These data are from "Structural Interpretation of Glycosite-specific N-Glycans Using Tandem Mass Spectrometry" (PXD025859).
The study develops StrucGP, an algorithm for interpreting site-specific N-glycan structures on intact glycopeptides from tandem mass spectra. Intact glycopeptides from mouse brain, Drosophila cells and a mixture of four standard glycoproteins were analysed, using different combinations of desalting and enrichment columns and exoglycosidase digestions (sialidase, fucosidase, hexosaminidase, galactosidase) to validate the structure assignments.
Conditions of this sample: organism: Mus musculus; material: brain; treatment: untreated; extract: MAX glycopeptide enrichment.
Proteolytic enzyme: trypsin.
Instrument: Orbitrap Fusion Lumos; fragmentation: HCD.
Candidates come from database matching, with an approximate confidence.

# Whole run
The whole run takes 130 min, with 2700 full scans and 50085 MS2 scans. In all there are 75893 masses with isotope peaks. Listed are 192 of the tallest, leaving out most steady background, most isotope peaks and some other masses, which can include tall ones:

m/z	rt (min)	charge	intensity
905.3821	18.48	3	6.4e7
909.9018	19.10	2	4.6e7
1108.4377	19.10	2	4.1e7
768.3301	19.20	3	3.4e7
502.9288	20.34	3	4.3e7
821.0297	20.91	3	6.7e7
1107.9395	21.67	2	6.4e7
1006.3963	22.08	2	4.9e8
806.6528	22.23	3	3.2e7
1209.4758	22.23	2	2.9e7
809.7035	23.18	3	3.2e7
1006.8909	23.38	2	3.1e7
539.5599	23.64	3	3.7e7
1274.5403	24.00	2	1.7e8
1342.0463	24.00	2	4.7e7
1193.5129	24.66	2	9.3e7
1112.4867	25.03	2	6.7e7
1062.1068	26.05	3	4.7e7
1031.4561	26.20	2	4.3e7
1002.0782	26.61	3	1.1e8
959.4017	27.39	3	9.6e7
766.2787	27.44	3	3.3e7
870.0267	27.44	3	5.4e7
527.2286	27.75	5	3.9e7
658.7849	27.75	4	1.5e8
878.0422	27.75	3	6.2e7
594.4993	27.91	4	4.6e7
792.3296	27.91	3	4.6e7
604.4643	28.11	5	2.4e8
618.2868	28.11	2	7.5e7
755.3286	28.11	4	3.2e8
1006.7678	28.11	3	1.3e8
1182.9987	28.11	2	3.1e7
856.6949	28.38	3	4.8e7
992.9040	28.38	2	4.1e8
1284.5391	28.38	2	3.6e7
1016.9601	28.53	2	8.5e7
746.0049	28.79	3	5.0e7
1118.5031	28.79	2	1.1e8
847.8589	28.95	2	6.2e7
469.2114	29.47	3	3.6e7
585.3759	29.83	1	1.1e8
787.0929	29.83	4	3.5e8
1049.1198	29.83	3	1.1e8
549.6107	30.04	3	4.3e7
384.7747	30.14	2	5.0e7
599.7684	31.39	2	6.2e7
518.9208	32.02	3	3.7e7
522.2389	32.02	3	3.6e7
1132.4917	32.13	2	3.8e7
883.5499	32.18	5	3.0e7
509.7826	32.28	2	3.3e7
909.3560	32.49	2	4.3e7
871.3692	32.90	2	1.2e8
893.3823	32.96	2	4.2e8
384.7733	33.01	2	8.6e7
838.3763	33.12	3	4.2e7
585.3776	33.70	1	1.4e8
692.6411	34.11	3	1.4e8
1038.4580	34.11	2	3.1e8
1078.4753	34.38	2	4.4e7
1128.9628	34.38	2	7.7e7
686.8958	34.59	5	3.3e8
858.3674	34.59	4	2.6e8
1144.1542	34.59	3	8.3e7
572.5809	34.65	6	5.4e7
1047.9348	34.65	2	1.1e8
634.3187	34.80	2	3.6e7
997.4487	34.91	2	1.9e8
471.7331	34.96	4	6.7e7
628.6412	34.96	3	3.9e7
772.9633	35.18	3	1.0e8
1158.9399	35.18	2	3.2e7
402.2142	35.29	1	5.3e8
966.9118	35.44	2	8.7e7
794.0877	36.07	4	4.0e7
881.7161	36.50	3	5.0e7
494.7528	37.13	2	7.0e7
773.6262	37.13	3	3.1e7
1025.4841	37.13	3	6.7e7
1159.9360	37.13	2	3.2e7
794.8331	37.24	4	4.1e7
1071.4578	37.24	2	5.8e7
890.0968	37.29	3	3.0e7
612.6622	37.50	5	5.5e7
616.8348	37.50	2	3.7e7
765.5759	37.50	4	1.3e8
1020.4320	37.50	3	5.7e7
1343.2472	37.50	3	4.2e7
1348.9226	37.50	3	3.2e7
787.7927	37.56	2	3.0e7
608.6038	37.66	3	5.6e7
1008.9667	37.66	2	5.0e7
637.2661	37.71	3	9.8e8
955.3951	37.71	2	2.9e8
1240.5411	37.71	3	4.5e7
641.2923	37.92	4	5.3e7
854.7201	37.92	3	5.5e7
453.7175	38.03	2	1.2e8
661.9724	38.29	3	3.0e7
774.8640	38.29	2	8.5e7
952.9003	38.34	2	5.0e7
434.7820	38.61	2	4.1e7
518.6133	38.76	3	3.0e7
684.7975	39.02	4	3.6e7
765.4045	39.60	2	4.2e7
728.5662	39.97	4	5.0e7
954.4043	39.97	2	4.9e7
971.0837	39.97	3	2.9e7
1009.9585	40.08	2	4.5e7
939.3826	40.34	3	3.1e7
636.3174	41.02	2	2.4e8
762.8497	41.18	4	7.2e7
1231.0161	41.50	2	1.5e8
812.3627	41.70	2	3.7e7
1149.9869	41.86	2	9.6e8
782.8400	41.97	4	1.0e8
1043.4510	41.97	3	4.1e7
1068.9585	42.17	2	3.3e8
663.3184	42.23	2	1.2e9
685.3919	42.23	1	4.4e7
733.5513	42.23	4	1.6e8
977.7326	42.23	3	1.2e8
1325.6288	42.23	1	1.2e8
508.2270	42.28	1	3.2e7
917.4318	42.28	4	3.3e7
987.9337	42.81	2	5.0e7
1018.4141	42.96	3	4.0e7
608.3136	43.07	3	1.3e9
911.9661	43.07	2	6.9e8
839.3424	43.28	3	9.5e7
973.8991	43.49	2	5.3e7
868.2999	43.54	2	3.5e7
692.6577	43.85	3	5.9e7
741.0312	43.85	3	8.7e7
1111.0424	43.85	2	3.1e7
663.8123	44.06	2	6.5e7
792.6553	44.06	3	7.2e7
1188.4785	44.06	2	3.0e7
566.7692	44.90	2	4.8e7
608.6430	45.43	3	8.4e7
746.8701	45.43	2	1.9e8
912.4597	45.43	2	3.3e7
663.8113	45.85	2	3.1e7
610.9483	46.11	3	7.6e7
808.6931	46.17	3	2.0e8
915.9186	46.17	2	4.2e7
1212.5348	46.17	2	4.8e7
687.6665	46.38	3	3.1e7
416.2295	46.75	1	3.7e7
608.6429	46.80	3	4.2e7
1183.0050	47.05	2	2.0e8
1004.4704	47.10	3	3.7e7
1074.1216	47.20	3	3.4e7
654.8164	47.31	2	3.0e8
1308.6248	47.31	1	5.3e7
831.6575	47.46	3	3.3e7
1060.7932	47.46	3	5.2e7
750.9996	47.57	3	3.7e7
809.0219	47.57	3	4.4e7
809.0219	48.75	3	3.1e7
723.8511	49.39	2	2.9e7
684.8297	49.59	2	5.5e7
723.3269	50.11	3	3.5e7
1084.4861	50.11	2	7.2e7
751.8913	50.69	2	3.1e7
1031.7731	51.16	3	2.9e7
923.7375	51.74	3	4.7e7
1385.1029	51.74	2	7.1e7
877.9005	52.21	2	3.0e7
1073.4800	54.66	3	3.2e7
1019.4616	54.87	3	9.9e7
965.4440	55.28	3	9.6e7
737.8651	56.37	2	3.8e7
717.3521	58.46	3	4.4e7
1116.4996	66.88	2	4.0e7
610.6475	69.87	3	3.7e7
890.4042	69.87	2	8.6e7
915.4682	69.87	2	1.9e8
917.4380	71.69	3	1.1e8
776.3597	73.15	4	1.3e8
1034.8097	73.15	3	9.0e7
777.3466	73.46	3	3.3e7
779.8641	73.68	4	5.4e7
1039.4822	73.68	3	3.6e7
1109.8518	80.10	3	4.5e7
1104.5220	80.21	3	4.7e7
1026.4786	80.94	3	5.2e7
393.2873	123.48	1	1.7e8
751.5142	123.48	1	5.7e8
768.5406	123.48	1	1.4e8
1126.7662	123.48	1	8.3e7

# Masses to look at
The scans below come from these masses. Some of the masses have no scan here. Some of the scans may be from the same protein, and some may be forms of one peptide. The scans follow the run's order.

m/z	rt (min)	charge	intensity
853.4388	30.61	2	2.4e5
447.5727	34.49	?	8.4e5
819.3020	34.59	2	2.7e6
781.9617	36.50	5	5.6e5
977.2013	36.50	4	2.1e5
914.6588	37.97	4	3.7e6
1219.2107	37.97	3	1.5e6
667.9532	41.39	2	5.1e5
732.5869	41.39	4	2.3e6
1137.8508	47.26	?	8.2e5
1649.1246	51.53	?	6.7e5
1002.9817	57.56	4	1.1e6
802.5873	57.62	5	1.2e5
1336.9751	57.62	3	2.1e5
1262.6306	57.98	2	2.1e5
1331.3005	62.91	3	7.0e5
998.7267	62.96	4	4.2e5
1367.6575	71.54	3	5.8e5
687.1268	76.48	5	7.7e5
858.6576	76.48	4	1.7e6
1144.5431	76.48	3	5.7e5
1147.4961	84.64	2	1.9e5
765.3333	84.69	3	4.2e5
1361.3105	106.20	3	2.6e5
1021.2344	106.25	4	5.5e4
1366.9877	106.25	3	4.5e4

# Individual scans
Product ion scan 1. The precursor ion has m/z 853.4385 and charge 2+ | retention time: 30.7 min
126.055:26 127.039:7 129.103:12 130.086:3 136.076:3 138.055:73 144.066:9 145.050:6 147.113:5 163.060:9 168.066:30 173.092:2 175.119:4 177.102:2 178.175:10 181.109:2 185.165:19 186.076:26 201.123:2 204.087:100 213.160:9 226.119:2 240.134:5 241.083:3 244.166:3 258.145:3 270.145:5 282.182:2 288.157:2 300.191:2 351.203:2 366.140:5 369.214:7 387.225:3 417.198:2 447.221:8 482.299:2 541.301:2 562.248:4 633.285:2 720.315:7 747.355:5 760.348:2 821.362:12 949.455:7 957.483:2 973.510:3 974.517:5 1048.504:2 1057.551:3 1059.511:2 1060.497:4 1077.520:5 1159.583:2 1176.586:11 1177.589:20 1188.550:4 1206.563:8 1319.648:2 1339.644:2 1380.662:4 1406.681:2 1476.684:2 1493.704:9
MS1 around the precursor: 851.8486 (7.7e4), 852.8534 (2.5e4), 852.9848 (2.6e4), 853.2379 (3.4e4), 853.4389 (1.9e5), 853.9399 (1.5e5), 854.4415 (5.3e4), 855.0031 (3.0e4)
Interpreted peaks:
- y1, 147.113
- y4, 447.221
- y5, 562.248
- y6, 633.285
- y7, 720.315
- y8, 821.362
- y9, 949.455
- y10, 1077.520
- y11, 1206.563
- y12, 1319.648
- y13, 1406.681
- y14, 1493.704
- y14++, 747.355
- b2, 213.160
- b3, 300.191
- b4, 387.225
- y1-H2O, 129.103
- y1-NH3, 130.086
- y2-H2O, 258.145
- y10-H2O, 1059.511
- y10-NH3, 1060.497
- y11-H2O, 1188.550
- y14-NH3, 1476.684
- b3-H2O, 282.182
- b4-H2O, 369.214
- b5-H2O, 482.299
- a2, 185.165
- internal ISS-H2O, 270.145
- internal ISS, 288.157
- internal SSIE, 417.198
Putative peptide: VISSIEQKTSADGNEK, firm, 99%
Source protein: 14-3-3 protein gamma (Ywhag, P61982)

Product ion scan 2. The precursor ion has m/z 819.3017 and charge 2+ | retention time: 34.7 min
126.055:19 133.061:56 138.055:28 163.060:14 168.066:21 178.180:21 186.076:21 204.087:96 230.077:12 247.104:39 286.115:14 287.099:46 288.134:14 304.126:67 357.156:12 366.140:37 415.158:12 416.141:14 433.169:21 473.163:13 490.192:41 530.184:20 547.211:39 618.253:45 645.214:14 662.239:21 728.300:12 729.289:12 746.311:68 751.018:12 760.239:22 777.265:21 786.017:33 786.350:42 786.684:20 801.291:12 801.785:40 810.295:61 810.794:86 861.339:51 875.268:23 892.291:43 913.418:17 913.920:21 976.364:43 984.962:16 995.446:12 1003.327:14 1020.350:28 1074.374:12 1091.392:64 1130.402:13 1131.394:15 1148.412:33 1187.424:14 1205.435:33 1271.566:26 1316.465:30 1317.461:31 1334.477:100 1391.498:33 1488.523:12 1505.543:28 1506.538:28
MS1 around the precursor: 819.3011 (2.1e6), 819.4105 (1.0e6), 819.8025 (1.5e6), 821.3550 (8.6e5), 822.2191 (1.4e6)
Interpreted peaks:
- y1, 133.061
- y2, 247.104
- y3, 304.126
- y4, 433.169
- y6, 547.211
- y7, 662.239
- y8, 777.265
- y9, 892.291
- y10, 1020.350
- b2, 288.134
- b4, 490.192
- b5, 618.253
- b6, 746.311
- b7, 861.339
- b8, 976.364
- b9, 1091.392
- b10, 1148.412
- b11, 1205.435
- b12, 1334.477
- b13, 1391.498
- b14, 1505.543
- y2-NH3, 230.077
- y3-H2O, 286.115
- y3-NH3, 287.099
- y4-H2O, 415.158
- y4-NH3, 416.141
- y5-NH3, 473.163
- y6-NH3, 530.184
- y7-NH3, 645.214
- y8-NH3, 760.239
- y9-NH3, 875.268
- y10-NH3, 1003.327
- b3-H2O, 357.156
- b6-H2O, 728.300
- b6-NH3, 729.289
- b9-NH3, 1074.374
- b10-H2O, 1130.402
- b10-NH3, 1131.394
- b11-H2O, 1187.424
- b12-H2O, 1316.465
- b12-NH3, 1317.461
- b14-NH3, 1488.523
- parent-H2O++, 810.295
- parent-NH3++, 810.794
- b14 iso1, 1506.538
Putative peptide: WTSDQQDDDGGEGNN, good, 95%
Source protein: 14-3-3 protein gamma (Ywhag, P61982)

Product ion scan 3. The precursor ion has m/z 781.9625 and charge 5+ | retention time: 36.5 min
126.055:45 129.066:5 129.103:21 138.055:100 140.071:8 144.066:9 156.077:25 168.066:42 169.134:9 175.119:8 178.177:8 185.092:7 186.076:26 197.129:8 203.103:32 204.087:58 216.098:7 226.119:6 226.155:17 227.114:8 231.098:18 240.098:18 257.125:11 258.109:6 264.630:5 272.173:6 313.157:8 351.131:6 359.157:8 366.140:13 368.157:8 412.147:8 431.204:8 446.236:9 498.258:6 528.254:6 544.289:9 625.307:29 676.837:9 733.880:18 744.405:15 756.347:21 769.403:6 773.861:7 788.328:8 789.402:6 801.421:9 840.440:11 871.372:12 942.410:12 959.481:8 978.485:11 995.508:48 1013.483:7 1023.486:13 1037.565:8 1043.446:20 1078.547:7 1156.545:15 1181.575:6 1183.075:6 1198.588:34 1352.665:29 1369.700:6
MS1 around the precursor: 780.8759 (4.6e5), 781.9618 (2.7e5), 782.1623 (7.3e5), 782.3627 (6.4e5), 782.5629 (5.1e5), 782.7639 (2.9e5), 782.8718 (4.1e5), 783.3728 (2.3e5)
Interpreted peaks:
- y1, 175.119
- y4, 528.254
- y4++, 264.630
- y5, 625.307
- y5++, 313.157
- y6, 756.347
- y7, 871.372
- y8, 942.410
- y10, 1156.545
- y12, 1352.665
- y12++, 676.837
- y21++, 1183.075
- b2, 231.098
- b3, 359.157
- a2, 203.103
Putative peptide: TEQASEEHEQETAAPEHEGTHPKPVLTADMPHSER, good, 90%
Source protein: A-kinase anchor protein 12 (Akap12, Q9WTQ5)

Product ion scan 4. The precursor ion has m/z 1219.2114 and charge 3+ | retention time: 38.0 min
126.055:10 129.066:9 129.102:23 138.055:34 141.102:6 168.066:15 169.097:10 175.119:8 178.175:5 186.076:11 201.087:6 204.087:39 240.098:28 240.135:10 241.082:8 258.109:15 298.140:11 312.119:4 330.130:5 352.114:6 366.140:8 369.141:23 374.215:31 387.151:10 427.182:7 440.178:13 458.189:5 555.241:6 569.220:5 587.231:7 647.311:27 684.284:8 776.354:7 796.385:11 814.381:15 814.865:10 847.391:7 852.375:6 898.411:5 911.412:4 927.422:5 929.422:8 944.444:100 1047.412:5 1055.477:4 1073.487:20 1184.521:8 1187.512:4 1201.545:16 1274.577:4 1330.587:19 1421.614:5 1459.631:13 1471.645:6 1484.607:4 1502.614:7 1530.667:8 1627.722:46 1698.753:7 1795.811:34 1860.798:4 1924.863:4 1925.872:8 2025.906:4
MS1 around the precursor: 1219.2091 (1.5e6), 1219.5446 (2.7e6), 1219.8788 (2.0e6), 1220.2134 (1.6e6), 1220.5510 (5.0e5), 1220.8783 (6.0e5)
Interpreted peaks:
- y1, 175.119
- y3, 374.215
- y6, 647.311
- y7, 776.354
- y8, 847.391
- y9, 944.444
- y10, 1073.487
- y11, 1201.545
- y12, 1330.587
- y13, 1459.631
- y14, 1530.667
- y15, 1627.722
- y16, 1698.753
- y17, 1795.811
- y17++, 898.411
- y18, 1924.863
- y19, 2025.906
- y26++, 1421.614
- b2, 258.109
- b3, 387.151
- b4, 458.189
- b5, 587.231
- b8, 929.422
- b10, 1187.512
- b13, 1502.614
- b16, 1860.798
- y9-NH3, 927.422
- y10-H2O, 1055.477
- y11-NH3, 1184.521
- b2-H2O, 240.098
- b2-NH3, 241.082
- b3-H2O, 369.141
- b4-H2O, 440.178
- b5-H2O, 569.220
- b7-H2O, 796.385
- b8-H2O, 911.412
- b13-H2O, 1484.607
- internal PA-CO, 141.102
- internal PA, 169.097
- internal EA, 201.087
- internal APA, 240.135
- internal EPA, 298.140
- internal EAE-H2O, 312.119
- internal EAE, 330.130
- internal PAEE, 427.182
- internal PAEEQ, 555.241
- internal PAEEQE, 684.284
- y18 iso1, 1925.872
Putative peptide: EQEAEKVDEEEGEKTEPAPAEEQEPAEGTDQAR, firm, 99%
Source protein: A-kinase anchor protein 12 (Akap12, Q9WTQ5)

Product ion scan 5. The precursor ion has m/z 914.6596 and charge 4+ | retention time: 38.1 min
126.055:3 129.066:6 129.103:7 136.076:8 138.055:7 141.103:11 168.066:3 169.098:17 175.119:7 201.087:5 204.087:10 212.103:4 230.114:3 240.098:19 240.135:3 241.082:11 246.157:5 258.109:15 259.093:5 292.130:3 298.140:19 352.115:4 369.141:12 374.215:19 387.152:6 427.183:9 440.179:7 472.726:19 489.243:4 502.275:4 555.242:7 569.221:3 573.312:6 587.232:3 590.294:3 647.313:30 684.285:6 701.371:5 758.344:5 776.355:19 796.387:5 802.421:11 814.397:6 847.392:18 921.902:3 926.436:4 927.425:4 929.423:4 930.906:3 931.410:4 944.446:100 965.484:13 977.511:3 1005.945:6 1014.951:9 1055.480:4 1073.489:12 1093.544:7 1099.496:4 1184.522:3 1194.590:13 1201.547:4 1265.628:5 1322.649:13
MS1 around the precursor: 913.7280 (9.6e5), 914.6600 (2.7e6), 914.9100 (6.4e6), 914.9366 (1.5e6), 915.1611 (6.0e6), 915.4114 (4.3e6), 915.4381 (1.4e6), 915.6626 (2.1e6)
The same neutral mass as scan 4, in a different charge state and at about the same time. Shared peaks include scan 4's y1, y3, y6, y7, y8, y9, y10 and y11.
Interpreted peaks:
- y1, 175.119
- y2, 246.157
- y3, 374.215
- y4, 489.243
- y5, 590.294
- y6, 647.313
- y7, 776.355
- y8, 847.392
- y9, 944.446
- y9++, 472.726
- y10, 1073.489
- y11, 1201.547
- b2, 258.109
- b3, 387.152
- b5, 587.232
- b7, 814.397
- b8, 929.423
- b16++, 930.906
- b18++, 1014.951
- y7-H2O, 758.344
- y9-H2O, 926.436
- y9-NH3, 927.425
- y10-H2O, 1055.480
- y11-NH3, 1184.522
- b2-H2O, 240.098
- b2-NH3, 241.082
- b3-H2O, 369.141
- b4-H2O, 440.179
- b5-H2O, 569.221
- b7-H2O, 796.387
- b16-H2O++, 921.902
- b18-H2O++, 1005.945
- a2, 230.114
- internal PA-CO, 141.103
- internal PA, 169.098
- internal EA, 201.087
- internal APA, 240.135
- internal EE, 259.093
- internal EPA, 298.140
- internal PAEE, 427.183
- internal PAEEQ, 555.242
- internal PAEEQE, 684.285
- b16++ iso1, 931.410
Putative peptide: EQEAEKVDEEEGEKTEPAPAEEQEPAEGTDQAR, firm, 99%
Source protein: A-kinase anchor protein 12 (Akap12, Q9WTQ5)
Probable second peptide in the scan: AGYSQGATQYTQAQQAR, 2+, precursor 914.94. Ions: b2 129.066, b3 292.130, y4 502.275, y5 573.312, y6 701.371, y7 802.421, y8 965.484, y9 1093.544, y10 1194.590, y11 1265.628, y12 1322.649

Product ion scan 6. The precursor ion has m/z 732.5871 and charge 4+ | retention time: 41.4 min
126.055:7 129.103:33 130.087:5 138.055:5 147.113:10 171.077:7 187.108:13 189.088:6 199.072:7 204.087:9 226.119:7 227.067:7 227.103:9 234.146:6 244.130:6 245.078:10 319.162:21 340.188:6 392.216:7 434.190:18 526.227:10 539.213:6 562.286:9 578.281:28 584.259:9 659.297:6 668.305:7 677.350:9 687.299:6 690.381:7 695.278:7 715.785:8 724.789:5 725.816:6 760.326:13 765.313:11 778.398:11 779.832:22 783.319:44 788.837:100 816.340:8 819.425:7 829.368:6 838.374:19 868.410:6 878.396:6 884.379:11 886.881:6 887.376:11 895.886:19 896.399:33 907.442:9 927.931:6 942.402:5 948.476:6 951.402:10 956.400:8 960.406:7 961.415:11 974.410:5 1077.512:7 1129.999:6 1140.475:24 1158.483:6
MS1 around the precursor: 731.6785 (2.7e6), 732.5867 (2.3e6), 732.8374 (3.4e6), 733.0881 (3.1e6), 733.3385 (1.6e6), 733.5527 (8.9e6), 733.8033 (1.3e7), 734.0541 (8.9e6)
Interpreted peaks:
- y1, 147.113
- y2, 234.146
- y4, 392.216
- y6, 578.281
- y7, 677.350
- y8, 778.398
- y9, 907.442
- y19++, 927.931
- b2, 244.130
- b7, 687.299
- b8, 816.340
- b9, 887.376
- b10, 974.410
- b18++, 884.379
- b20++, 961.415
- y1-H2O, 129.103
- y1-NH3, 130.087
- b2-H2O, 226.119
- b2-NH3, 227.103
- b10-H2O, 956.400
Putative peptide: KDEGEGAEASVGAGDHQEPGVETVGESASK, firm, 99%
Source protein: A-kinase anchor protein 12 (Akap12, Q9WTQ5)

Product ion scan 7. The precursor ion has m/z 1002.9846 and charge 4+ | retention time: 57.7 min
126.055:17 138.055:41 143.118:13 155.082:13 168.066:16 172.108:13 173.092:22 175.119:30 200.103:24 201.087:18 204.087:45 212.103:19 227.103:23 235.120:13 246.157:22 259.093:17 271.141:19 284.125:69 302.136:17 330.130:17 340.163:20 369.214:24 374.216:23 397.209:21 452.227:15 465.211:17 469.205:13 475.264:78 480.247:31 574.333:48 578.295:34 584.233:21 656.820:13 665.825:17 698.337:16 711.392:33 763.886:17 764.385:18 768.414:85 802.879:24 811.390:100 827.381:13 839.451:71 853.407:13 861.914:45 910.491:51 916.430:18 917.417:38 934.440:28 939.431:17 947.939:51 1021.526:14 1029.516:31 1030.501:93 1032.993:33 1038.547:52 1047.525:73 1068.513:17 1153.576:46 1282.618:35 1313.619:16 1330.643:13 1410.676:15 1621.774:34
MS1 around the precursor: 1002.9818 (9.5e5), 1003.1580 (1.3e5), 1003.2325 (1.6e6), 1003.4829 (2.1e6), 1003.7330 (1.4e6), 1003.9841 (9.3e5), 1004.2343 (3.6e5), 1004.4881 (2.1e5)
Interpreted peaks:
- y1, 175.119
- y2, 246.157
- y3, 374.216
- y4, 475.264
- y5, 574.333
- y6, 711.392
- y7, 768.414
- y8, 839.451
- y9, 910.491
- y10, 1038.547
- y11, 1153.576
- y12, 1282.618
- y13, 1410.676
- y15, 1621.774
- y15++, 811.390
- y16++, 861.914
- y18++, 947.939
- y20++, 1032.993
- y21++, 1068.513
- b2, 200.103
- b3, 271.141
- b9, 934.440
- b10, 1047.525
- b13, 1330.643
- b13++, 665.825
- y10-NH3, 1021.526
- y15-NH3++, 802.879
- y16-NH3++, 853.407
- y18-NH3++, 939.431
- b5-H2O, 452.227
- b9-H2O, 916.430
- b9-NH3, 917.417
- b10-H2O, 1029.516
- b10-NH3, 1030.501
- b13-NH3, 1313.619
- b13-H2O++, 656.820
- b15-H2O++, 763.886
- b15-NH3++, 764.385
- a2, 172.108
- internal TA-H2O, 155.082
- internal TA, 173.092
- internal AE, 201.087
- internal PN, 212.103
- internal PE, 227.103
- internal PH, 235.120
- internal EE, 259.093
- internal PEG, 284.125
- internal TAE, 302.136
- internal AEE, 330.130
- internal PNQ, 340.163
- internal IPEG, 397.209
- internal PHTE, 465.211
- internal PNQE, 469.205
- internal PHTEI, 578.295
- internal PNQED, 584.233
Putative peptide: QAAAQPHTEIPEGITAEEAGIGDTPNQEDQAAGHVTQAR, firm, 99%
Source protein: Isoform Tau-A of Microtubule-associated protein tau (Mapt, P10637-2)

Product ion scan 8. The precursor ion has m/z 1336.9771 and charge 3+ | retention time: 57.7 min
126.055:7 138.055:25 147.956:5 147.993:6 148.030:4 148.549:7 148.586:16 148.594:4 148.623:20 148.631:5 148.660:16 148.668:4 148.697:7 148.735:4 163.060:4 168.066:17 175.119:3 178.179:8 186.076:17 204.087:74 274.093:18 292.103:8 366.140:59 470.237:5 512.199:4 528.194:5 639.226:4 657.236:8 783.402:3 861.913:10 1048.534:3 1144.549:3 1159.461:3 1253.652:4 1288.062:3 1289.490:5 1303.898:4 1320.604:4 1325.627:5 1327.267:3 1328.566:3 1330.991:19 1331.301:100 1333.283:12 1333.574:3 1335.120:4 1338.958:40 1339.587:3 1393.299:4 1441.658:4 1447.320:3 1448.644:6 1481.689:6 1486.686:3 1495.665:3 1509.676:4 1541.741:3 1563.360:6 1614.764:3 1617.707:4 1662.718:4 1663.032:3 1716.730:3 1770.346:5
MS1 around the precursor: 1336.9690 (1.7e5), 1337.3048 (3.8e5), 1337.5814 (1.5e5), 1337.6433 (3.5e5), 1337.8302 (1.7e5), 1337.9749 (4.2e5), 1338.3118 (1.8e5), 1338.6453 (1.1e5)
Interpreted peaks:
- y1, 175.119
- y16++, 861.913
- y29++, 1481.689
- y34++, 1770.346
- b5, 470.237
- parent-NH3+++, 1331.301
Putative peptide: QAAAQPHTEIPEGITAEEAGIGDTPNQEDQAAGHVTQAR, tentative, 60%
Source protein: Isoform Tau-A of Microtubule-associated protein tau (Mapt, P10637-2), if the peptide is right

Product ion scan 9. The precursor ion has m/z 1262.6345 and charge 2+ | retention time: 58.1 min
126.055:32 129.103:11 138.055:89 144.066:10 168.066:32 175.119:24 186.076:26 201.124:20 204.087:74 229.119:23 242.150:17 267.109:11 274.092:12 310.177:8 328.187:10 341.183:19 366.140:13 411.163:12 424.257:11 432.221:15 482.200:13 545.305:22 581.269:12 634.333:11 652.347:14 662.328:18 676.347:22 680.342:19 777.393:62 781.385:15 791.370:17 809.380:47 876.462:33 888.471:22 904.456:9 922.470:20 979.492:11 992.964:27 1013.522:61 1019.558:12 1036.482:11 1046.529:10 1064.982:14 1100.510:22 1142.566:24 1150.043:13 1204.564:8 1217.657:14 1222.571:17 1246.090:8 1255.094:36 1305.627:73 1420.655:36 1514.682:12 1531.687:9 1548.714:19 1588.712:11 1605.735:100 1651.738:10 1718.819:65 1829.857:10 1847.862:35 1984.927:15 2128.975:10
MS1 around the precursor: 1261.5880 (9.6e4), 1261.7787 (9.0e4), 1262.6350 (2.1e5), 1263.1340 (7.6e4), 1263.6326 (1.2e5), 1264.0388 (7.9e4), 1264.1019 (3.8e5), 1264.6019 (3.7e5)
Interpreted peaks:
- y10, 1019.558
- y12, 1217.657
- b3, 242.150
- b18++, 922.470
- y1-H2O, 129.103
- b5-H2O, 424.257
Putative peptide: GAIVTVSSGSC[Carbamidomethyl]C[Carbamidomethyl]KPTPQLAAFSASK, tentative, 60%; or KPDPMC[Carbamidomethyl]VFTYVQSLYNHLRR, speculative, 15%
Source protein: Inactive hydroxysteroid dehydrogenase-like protein 1 (Hsdl1, Q8BTX9), if the peptide is right

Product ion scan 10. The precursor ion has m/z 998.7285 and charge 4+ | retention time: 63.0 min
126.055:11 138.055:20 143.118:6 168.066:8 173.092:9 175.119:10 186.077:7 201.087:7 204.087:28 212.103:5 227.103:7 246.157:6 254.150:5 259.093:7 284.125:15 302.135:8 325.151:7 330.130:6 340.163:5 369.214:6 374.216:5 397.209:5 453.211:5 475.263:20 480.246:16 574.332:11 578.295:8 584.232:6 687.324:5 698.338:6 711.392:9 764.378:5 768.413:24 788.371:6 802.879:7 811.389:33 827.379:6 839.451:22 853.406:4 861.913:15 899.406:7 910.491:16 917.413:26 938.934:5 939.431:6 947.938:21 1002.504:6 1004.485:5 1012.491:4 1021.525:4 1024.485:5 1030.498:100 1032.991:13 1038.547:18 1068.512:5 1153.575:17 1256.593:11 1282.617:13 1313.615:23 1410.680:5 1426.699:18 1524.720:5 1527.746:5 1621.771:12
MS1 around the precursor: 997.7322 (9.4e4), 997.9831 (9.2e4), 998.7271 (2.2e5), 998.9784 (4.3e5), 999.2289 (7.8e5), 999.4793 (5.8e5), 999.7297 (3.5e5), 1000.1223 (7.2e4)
Against scan 7, the neutral mass is about 17.02 Da lighter. Recurring here: that scan's y12, y13, y15, y15++, y16++, y18++, y20++ and y21++. Shifted by that mass: that scan's b9 to 917.413, b10 to 1030.498, b13 to 1313.615.
Interpreted peaks:
- y1, 175.119
- y2, 246.157
- y3, 374.216
- y4, 475.263
- y5, 574.332
- y6, 711.392
- y7, 768.413
- y8, 839.451
- y9, 910.491
- y10, 1038.547
- y11, 1153.575
- y12, 1282.617
- y13, 1410.680
- y14, 1524.720
- y15, 1621.771
- y15++, 811.389
- y16++, 861.913
- y18++, 947.938
- y19++, 1004.485
- y20++, 1032.991
- y21++, 1068.512
- b4, 325.151
- b5, 453.211
- b7, 687.324
- b8, 788.371
- b9, 917.413
- b10, 1030.498
- b12, 1256.593
- b13, 1313.615
- b14, 1426.699
- b15, 1527.746
- b15++, 764.378
- y10-NH3, 1021.525
- y15-NH3++, 802.879
- y16-NH3++, 853.406
- y18-H2O++, 938.934
- y18-NH3++, 939.431
- y20-NH3++, 1024.485
- b9-H2O, 899.406
- b10-H2O, 1012.491
- a10, 1002.504
- internal TA, 173.092
- internal AE, 201.087
- internal PN, 212.103
- internal PE, 227.103
- internal EE, 259.093
- internal PEG, 284.125
- internal TAE, 302.135
- internal AEE, 330.130
- internal PNQ, 340.163
- internal IPEG, 397.209
- internal PHTEI, 578.295
- internal PNQED, 584.232
Putative peptide: [Gln->pyro-Glu]-QAAAQPHTEIPEGITAEEAGIGDTPNQEDQAAGHVTQAR, firm, 99%
Source protein: Isoform Tau-A of Microtubule-associated protein tau (Mapt, P10637-2)

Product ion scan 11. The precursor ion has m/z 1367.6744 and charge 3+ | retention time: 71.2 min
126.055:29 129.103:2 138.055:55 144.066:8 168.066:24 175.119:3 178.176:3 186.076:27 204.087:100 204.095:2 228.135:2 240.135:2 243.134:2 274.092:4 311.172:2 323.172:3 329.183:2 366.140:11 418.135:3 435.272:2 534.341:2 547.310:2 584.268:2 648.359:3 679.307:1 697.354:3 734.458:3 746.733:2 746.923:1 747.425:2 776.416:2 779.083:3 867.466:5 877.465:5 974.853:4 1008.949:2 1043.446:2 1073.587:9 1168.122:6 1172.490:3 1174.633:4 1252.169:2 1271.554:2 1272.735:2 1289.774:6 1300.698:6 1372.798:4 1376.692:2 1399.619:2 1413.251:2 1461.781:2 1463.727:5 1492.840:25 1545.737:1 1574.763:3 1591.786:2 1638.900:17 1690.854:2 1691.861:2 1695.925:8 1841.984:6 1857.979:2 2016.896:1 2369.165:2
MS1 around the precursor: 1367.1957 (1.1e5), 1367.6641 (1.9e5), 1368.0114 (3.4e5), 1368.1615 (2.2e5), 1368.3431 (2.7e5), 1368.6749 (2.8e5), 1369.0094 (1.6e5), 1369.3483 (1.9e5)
Interpreted peaks:
- y5, 547.310
- y6, 648.359
- y7, 776.416
- y8, 877.465
- y10, 1073.587
- y11, 1174.633
- y13, 1376.692
- y14, 1463.727
- y15, 1591.786
- y16, 1690.854
- b4, 329.183
- y1-H2O, 129.103
- y15-NH3, 1574.763
- b4-H2O, 311.172
- b8-H2O, 697.354
- y16 iso1, 1691.861
Putative peptide: ALGSLEGSPSLPDQDKADC[Carbamidomethyl]IEVQVQSSDTPVTQTTEAVK, good, 90%
Source protein: A-kinase anchor protein 12 (Akap12, Q9WTQ5)

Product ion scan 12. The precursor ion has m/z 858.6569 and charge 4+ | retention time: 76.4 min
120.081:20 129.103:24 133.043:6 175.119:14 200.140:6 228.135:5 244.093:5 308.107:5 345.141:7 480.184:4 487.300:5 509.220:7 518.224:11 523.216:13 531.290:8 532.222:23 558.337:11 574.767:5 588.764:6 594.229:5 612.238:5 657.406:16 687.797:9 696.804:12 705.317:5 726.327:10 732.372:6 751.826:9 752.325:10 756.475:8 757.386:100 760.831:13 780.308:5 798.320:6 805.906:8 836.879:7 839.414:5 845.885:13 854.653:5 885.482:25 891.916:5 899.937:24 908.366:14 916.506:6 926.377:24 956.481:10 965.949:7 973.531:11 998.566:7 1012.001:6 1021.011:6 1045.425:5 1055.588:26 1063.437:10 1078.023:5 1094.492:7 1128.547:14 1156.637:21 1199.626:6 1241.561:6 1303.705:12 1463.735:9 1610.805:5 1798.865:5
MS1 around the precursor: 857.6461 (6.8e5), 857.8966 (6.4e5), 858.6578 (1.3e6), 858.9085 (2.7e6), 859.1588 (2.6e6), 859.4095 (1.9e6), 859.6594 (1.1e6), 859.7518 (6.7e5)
Interpreted peaks:
- y1, 175.119
- y4, 531.290
- y6, 757.386
- y7, 885.482
- y8, 998.566
- y9, 1055.588
- y10, 1156.637
- y11, 1303.705
- y12, 1463.735
- y12++, 732.372
- y13, 1610.805
- y13++, 805.906
- y15, 1798.865
- y15++, 899.937
- y16++, 956.481
- y18++, 1078.023
- y19++, 1128.547
- b6, 612.238
- b7, 798.320
- b8, 926.377
- b9, 1063.437
- b9++, 532.222
- b10++, 588.764
- b12++, 696.804
- b13++, 760.831
- b15++, 845.885
- y17-NH3++, 1012.001
- b5-H2O, 480.184
- b6-H2O, 594.229
- b7-H2O, 780.308
- b8-H2O, 908.366
- b9-H2O, 1045.425
- b9-H2O++, 523.216
- b12-H2O++, 687.797
- b13-H2O++, 751.826
- b13-NH3++, 752.325
- b15-H2O++, 836.879
- internal QV-CO, 200.140
- internal QV, 228.135
- internal DQ, 244.093
- internal FC[Carbamidomethyl], 308.107
- internal TDQ, 345.141
- imm F, 120.081
- imm C(cam), 133.043
Putative peptide: EGSSHNWQHITDQIGMFC[Carbamidomethyl]FTGLKPEQVER, firm, 99%
Source protein: Aspartate aminotransferase, mitochondrial (Got2, P05202)
Probable second peptide in the scan: GAASSTDSLDTLSNGPEGC[Carbamidomethyl]VVAAVAAR, 3+, precursor 859.42. Ions: y5 487.300, y6 558.337, y7 657.406, y8 756.475, y9 916.506, y10 973.531, y12 1199.626

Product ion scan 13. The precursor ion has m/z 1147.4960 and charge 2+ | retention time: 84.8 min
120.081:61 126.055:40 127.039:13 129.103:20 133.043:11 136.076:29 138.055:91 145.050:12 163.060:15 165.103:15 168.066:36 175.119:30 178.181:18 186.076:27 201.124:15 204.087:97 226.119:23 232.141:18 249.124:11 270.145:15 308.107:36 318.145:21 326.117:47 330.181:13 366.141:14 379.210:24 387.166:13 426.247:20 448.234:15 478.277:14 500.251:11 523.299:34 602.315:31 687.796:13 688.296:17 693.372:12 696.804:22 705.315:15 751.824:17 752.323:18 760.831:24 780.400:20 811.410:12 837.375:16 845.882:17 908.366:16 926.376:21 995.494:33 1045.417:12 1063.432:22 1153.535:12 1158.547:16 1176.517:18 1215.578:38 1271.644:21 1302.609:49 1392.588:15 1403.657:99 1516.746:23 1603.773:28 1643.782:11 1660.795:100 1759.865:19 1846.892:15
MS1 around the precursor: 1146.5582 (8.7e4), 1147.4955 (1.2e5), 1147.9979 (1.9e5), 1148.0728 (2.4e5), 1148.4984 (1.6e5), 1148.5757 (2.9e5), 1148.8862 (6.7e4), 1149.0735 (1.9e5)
Compared with scan 12, the neutral mass is about 1137.62 Da lighter. Shared peaks include that scan's b8, b9, b12++, b13++ and b15++. Moved by the same mass: that scan's y12 to 326.117 (y2 here).
Interpreted peaks:
- y2, 326.117
- b8, 926.376
- b9, 1063.432
- b10, 1176.517
- b12, 1392.588
- b12++, 696.804
- b13++, 760.831
- b15++, 845.882
- y2-H2O, 308.107
- b8-H2O, 908.366
- b9-H2O, 1045.417
- b12-H2O++, 687.796
- b13-H2O++, 751.824
- b13-NH3++, 752.323
- b15-NH3++, 837.375
- internal QHI, 379.210
- imm F, 120.081
- imm C(cam), 133.043
- b12-H2O++ iso1, 688.296
Putative peptide: EGSSHNWQHITDQIGMFC[Carbamidomethyl]F, good, 90%
Source protein: Aspartate aminotransferase, mitochondrial (Got2, P05202)

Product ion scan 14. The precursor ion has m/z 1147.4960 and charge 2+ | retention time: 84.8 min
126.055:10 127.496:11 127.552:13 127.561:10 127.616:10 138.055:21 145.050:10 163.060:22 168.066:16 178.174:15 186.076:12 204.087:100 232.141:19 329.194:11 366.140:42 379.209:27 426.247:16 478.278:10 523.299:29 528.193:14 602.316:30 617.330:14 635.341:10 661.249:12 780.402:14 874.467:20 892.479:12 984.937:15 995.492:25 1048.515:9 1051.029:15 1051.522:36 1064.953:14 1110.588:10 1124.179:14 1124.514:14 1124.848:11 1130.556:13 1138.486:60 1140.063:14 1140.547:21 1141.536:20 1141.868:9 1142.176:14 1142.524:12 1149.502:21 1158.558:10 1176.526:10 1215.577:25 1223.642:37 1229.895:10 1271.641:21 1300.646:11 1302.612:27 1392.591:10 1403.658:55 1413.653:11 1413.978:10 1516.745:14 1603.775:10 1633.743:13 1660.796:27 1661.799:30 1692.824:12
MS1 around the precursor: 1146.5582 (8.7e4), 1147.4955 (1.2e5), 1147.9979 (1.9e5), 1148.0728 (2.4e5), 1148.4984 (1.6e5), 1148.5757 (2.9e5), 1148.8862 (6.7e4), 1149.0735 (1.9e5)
Interpreted peaks:
- y5, 661.249
- b10, 1176.526
- b12, 1392.591
- b14, 1633.743
- b17++, 984.937
- b18++, 1064.953
- parent-H2O++, 1138.486
Putative peptide: EGSSHNWQHITDQIGMFC[Carbamidomethyl]F, fair, 65%
Source protein: Aspartate aminotransferase, mitochondrial (Got2, P05202), if the peptide is right

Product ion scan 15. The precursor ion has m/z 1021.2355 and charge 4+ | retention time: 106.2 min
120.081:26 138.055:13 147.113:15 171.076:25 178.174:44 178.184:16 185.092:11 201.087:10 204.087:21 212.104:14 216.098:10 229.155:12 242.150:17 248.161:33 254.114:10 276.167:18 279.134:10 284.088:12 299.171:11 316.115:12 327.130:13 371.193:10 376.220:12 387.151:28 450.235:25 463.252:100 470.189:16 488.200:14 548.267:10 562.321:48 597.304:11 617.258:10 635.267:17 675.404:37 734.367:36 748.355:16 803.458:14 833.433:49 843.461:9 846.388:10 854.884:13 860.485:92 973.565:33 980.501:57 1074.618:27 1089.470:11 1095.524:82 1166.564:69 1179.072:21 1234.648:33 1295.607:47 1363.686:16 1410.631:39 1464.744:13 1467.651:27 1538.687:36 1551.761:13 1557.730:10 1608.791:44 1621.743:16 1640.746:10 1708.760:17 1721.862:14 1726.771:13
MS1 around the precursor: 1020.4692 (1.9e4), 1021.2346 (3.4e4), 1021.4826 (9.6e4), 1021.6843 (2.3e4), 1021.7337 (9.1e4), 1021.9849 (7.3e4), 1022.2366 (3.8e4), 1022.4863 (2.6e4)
Interpreted peaks:
- y1, 147.113
- y2, 248.161
- y3, 376.220
- y4, 463.252
- y5, 562.321
- y6, 675.404
- y7, 803.458
- y8, 860.485
- y9, 973.565
- y10, 1074.618
- y11, 1234.648
- y12, 1363.686
- y13, 1464.744
- y14, 1551.761
- y15, 1608.791
- y16, 1721.862
- b4, 450.235
- b5, 597.304
- b6, 734.367
- b7, 833.433
- b8, 980.501
- b9, 1095.524
- b9++, 548.267
- b10, 1166.564
- b11, 1295.607
- b12, 1410.631
- b13, 1467.651
- b14, 1538.687
- b16, 1726.771
- y8-NH3, 843.461
- b15-H2O, 1621.743
- b16-H2O, 1708.760
- b16-H2O++, 854.884
- internal SP, 185.092
- internal AE, 201.087
- internal SQ, 216.098
- internal LQ, 242.150
- internal LGQ, 299.171
- internal DAE, 316.115
- internal PSSD, 387.151
- internal PSSDT, 488.200
- internal PSSDTF, 635.267
- imm F, 120.081
Putative peptide: [Gln->pyro-Glu]-QPLQFHVFDAEDGATSPSSDTFLGSTEC[Carbamidomethyl]TLGQIVSQTK, firm, 99%
Source protein: Copine-6 (Cpne6, Q9Z140)

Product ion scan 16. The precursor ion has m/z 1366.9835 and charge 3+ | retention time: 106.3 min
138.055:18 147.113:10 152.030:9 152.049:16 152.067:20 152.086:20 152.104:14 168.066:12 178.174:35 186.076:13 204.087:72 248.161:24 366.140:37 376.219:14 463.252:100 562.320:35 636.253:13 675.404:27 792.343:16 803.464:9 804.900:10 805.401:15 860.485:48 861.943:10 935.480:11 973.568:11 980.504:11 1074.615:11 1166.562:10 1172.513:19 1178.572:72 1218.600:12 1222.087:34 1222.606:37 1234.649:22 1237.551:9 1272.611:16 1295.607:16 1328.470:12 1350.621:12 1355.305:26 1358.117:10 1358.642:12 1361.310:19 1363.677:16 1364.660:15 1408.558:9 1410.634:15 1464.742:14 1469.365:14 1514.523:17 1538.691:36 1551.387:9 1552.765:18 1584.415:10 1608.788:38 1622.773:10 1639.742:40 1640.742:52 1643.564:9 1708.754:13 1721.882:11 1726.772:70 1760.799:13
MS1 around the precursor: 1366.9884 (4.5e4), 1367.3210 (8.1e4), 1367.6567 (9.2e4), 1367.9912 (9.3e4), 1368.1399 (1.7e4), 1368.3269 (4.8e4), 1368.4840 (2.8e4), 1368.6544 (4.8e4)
Against scan 15, this peptide measures about 17.02 Da heavier. The peaks in common include scan 15's y7, y8, y9, y10, y11, y13, y15 and y16.
Interpreted peaks:
- y1, 147.113
- y2, 248.161
- y3, 376.219
- y4, 463.252
- y5, 562.320
- y6, 675.404
- y7, 803.464
- y8, 860.485
- y9, 973.568
- y10, 1074.615
- y11, 1234.649
- y13, 1464.742
- y15, 1608.788
- y15++, 804.900
- y16, 1721.882
- y22++, 1178.572
- y23++, 1222.087
- y24++, 1272.611
- b8-NH3, 980.504
- b10-NH3, 1166.562
- b11-NH3, 1295.607
- b12-NH3, 1410.634
- b14-NH3, 1538.691
- b15-NH3, 1639.742
- b16-NH3, 1726.772
- b33-NH3++, 1760.799
- parent-NH3+++, 1361.310
- y15++ iso1, 805.401
- b15-NH3 iso1, 1640.742
Putative peptide: QPLQFHVFDAEDGATSPSSDTFLGSTEC[Carbamidomethyl]TLGQIVSQTK, good, 90%
Source protein: Copine-6 (Cpne6, Q9Z140)

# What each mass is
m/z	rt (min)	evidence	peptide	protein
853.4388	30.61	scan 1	VISSIEQKTSADGNEK	Ywhag
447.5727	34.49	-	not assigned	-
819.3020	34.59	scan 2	WTSDQQDDDGGEGNN	Ywhag
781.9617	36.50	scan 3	TEQASEEHEQETAAPEHEGTHPKPVLTADMPHSER	Akap12
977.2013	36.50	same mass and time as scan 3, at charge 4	TEQASEEHEQETAAPEHEGTHPKPVLTADMPHSER	Akap12
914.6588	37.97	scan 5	EQEAEKVDEEEGEKTEPAPAEEQEPAEGTDQAR	Akap12
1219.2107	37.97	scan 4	EQEAEKVDEEEGEKTEPAPAEEQEPAEGTDQAR	Akap12
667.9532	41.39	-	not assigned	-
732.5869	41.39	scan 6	KDEGEGAEASVGAGDHQEPGVETVGESASK	Akap12
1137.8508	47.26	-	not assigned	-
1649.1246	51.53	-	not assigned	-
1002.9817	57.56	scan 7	QAAAQPHTEIPEGITAEEAGIGDTPNQEDQAAGHVTQAR	Mapt
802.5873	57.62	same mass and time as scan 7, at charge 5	QAAAQPHTEIPEGITAEEAGIGDTPNQEDQAAGHVTQAR	Mapt
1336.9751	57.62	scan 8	QAAAQPHTEIPEGITAEEAGIGDTPNQEDQAAGHVTQAR (uncertain)	Mapt, if the peptide is right
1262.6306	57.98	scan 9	GAIVTVSSGSC[Carbamidomethyl]C[Carbamidomethyl]KPTPQLAAFSASK (uncertain)	Hsdl1, if the peptide is right
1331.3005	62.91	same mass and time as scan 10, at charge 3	[Gln->pyro-Glu]-QAAAQPHTEIPEGITAEEAGIGDTPNQEDQAAGHVTQAR	Mapt
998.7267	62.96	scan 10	[Gln->pyro-Glu]-QAAAQPHTEIPEGITAEEAGIGDTPNQEDQAAGHVTQAR	Mapt
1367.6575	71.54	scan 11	ALGSLEGSPSLPDQDKADC[Carbamidomethyl]IEVQVQSSDTPVTQTTEAVK	Akap12
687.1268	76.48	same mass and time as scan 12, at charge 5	EGSSHNWQHITDQIGMFC[Carbamidomethyl]FTGLKPEQVER	Got2
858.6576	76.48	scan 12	EGSSHNWQHITDQIGMFC[Carbamidomethyl]FTGLKPEQVER	Got2
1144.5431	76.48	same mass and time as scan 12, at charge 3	EGSSHNWQHITDQIGMFC[Carbamidomethyl]FTGLKPEQVER	Got2
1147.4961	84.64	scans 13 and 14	EGSSHNWQHITDQIGMFC[Carbamidomethyl]F	Got2
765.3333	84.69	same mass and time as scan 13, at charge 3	EGSSHNWQHITDQIGMFC[Carbamidomethyl]F	Got2
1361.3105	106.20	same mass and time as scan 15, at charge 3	[Gln->pyro-Glu]-QPLQFHVFDAEDGATSPSSDTFLGSTEC[Carbamidomethyl]TLGQIVSQTK	Cpne6
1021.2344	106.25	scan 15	[Gln->pyro-Glu]-QPLQFHVFDAEDGATSPSSDTFLGSTEC[Carbamidomethyl]TLGQIVSQTK	Cpne6
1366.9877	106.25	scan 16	QPLQFHVFDAEDGATSPSSDTFLGSTEC[Carbamidomethyl]TLGQIVSQTK	Cpne6

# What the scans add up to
- Scans 1 and 2: 2 peptides of 14-3-3 protein gamma (Ywhag, P61982). These scans cover residues 62-77 and 233-247 of its 247 residues.
- Scans 3, 4, 5, 6 and 11: 4 peptides of A-kinase anchor protein 12 (Akap12, Q9WTQ5). These scans cover residues 185-214, 316-348, 1311-1345 and 1348-1386 of its 1684 residues.
- Scans 12 and 13: 2 peptides of Aspartate aminotransferase, mitochondrial (Got2, P05202). These scans cover residues 365-393 of its 430 residues. Scan 14 may belong here too.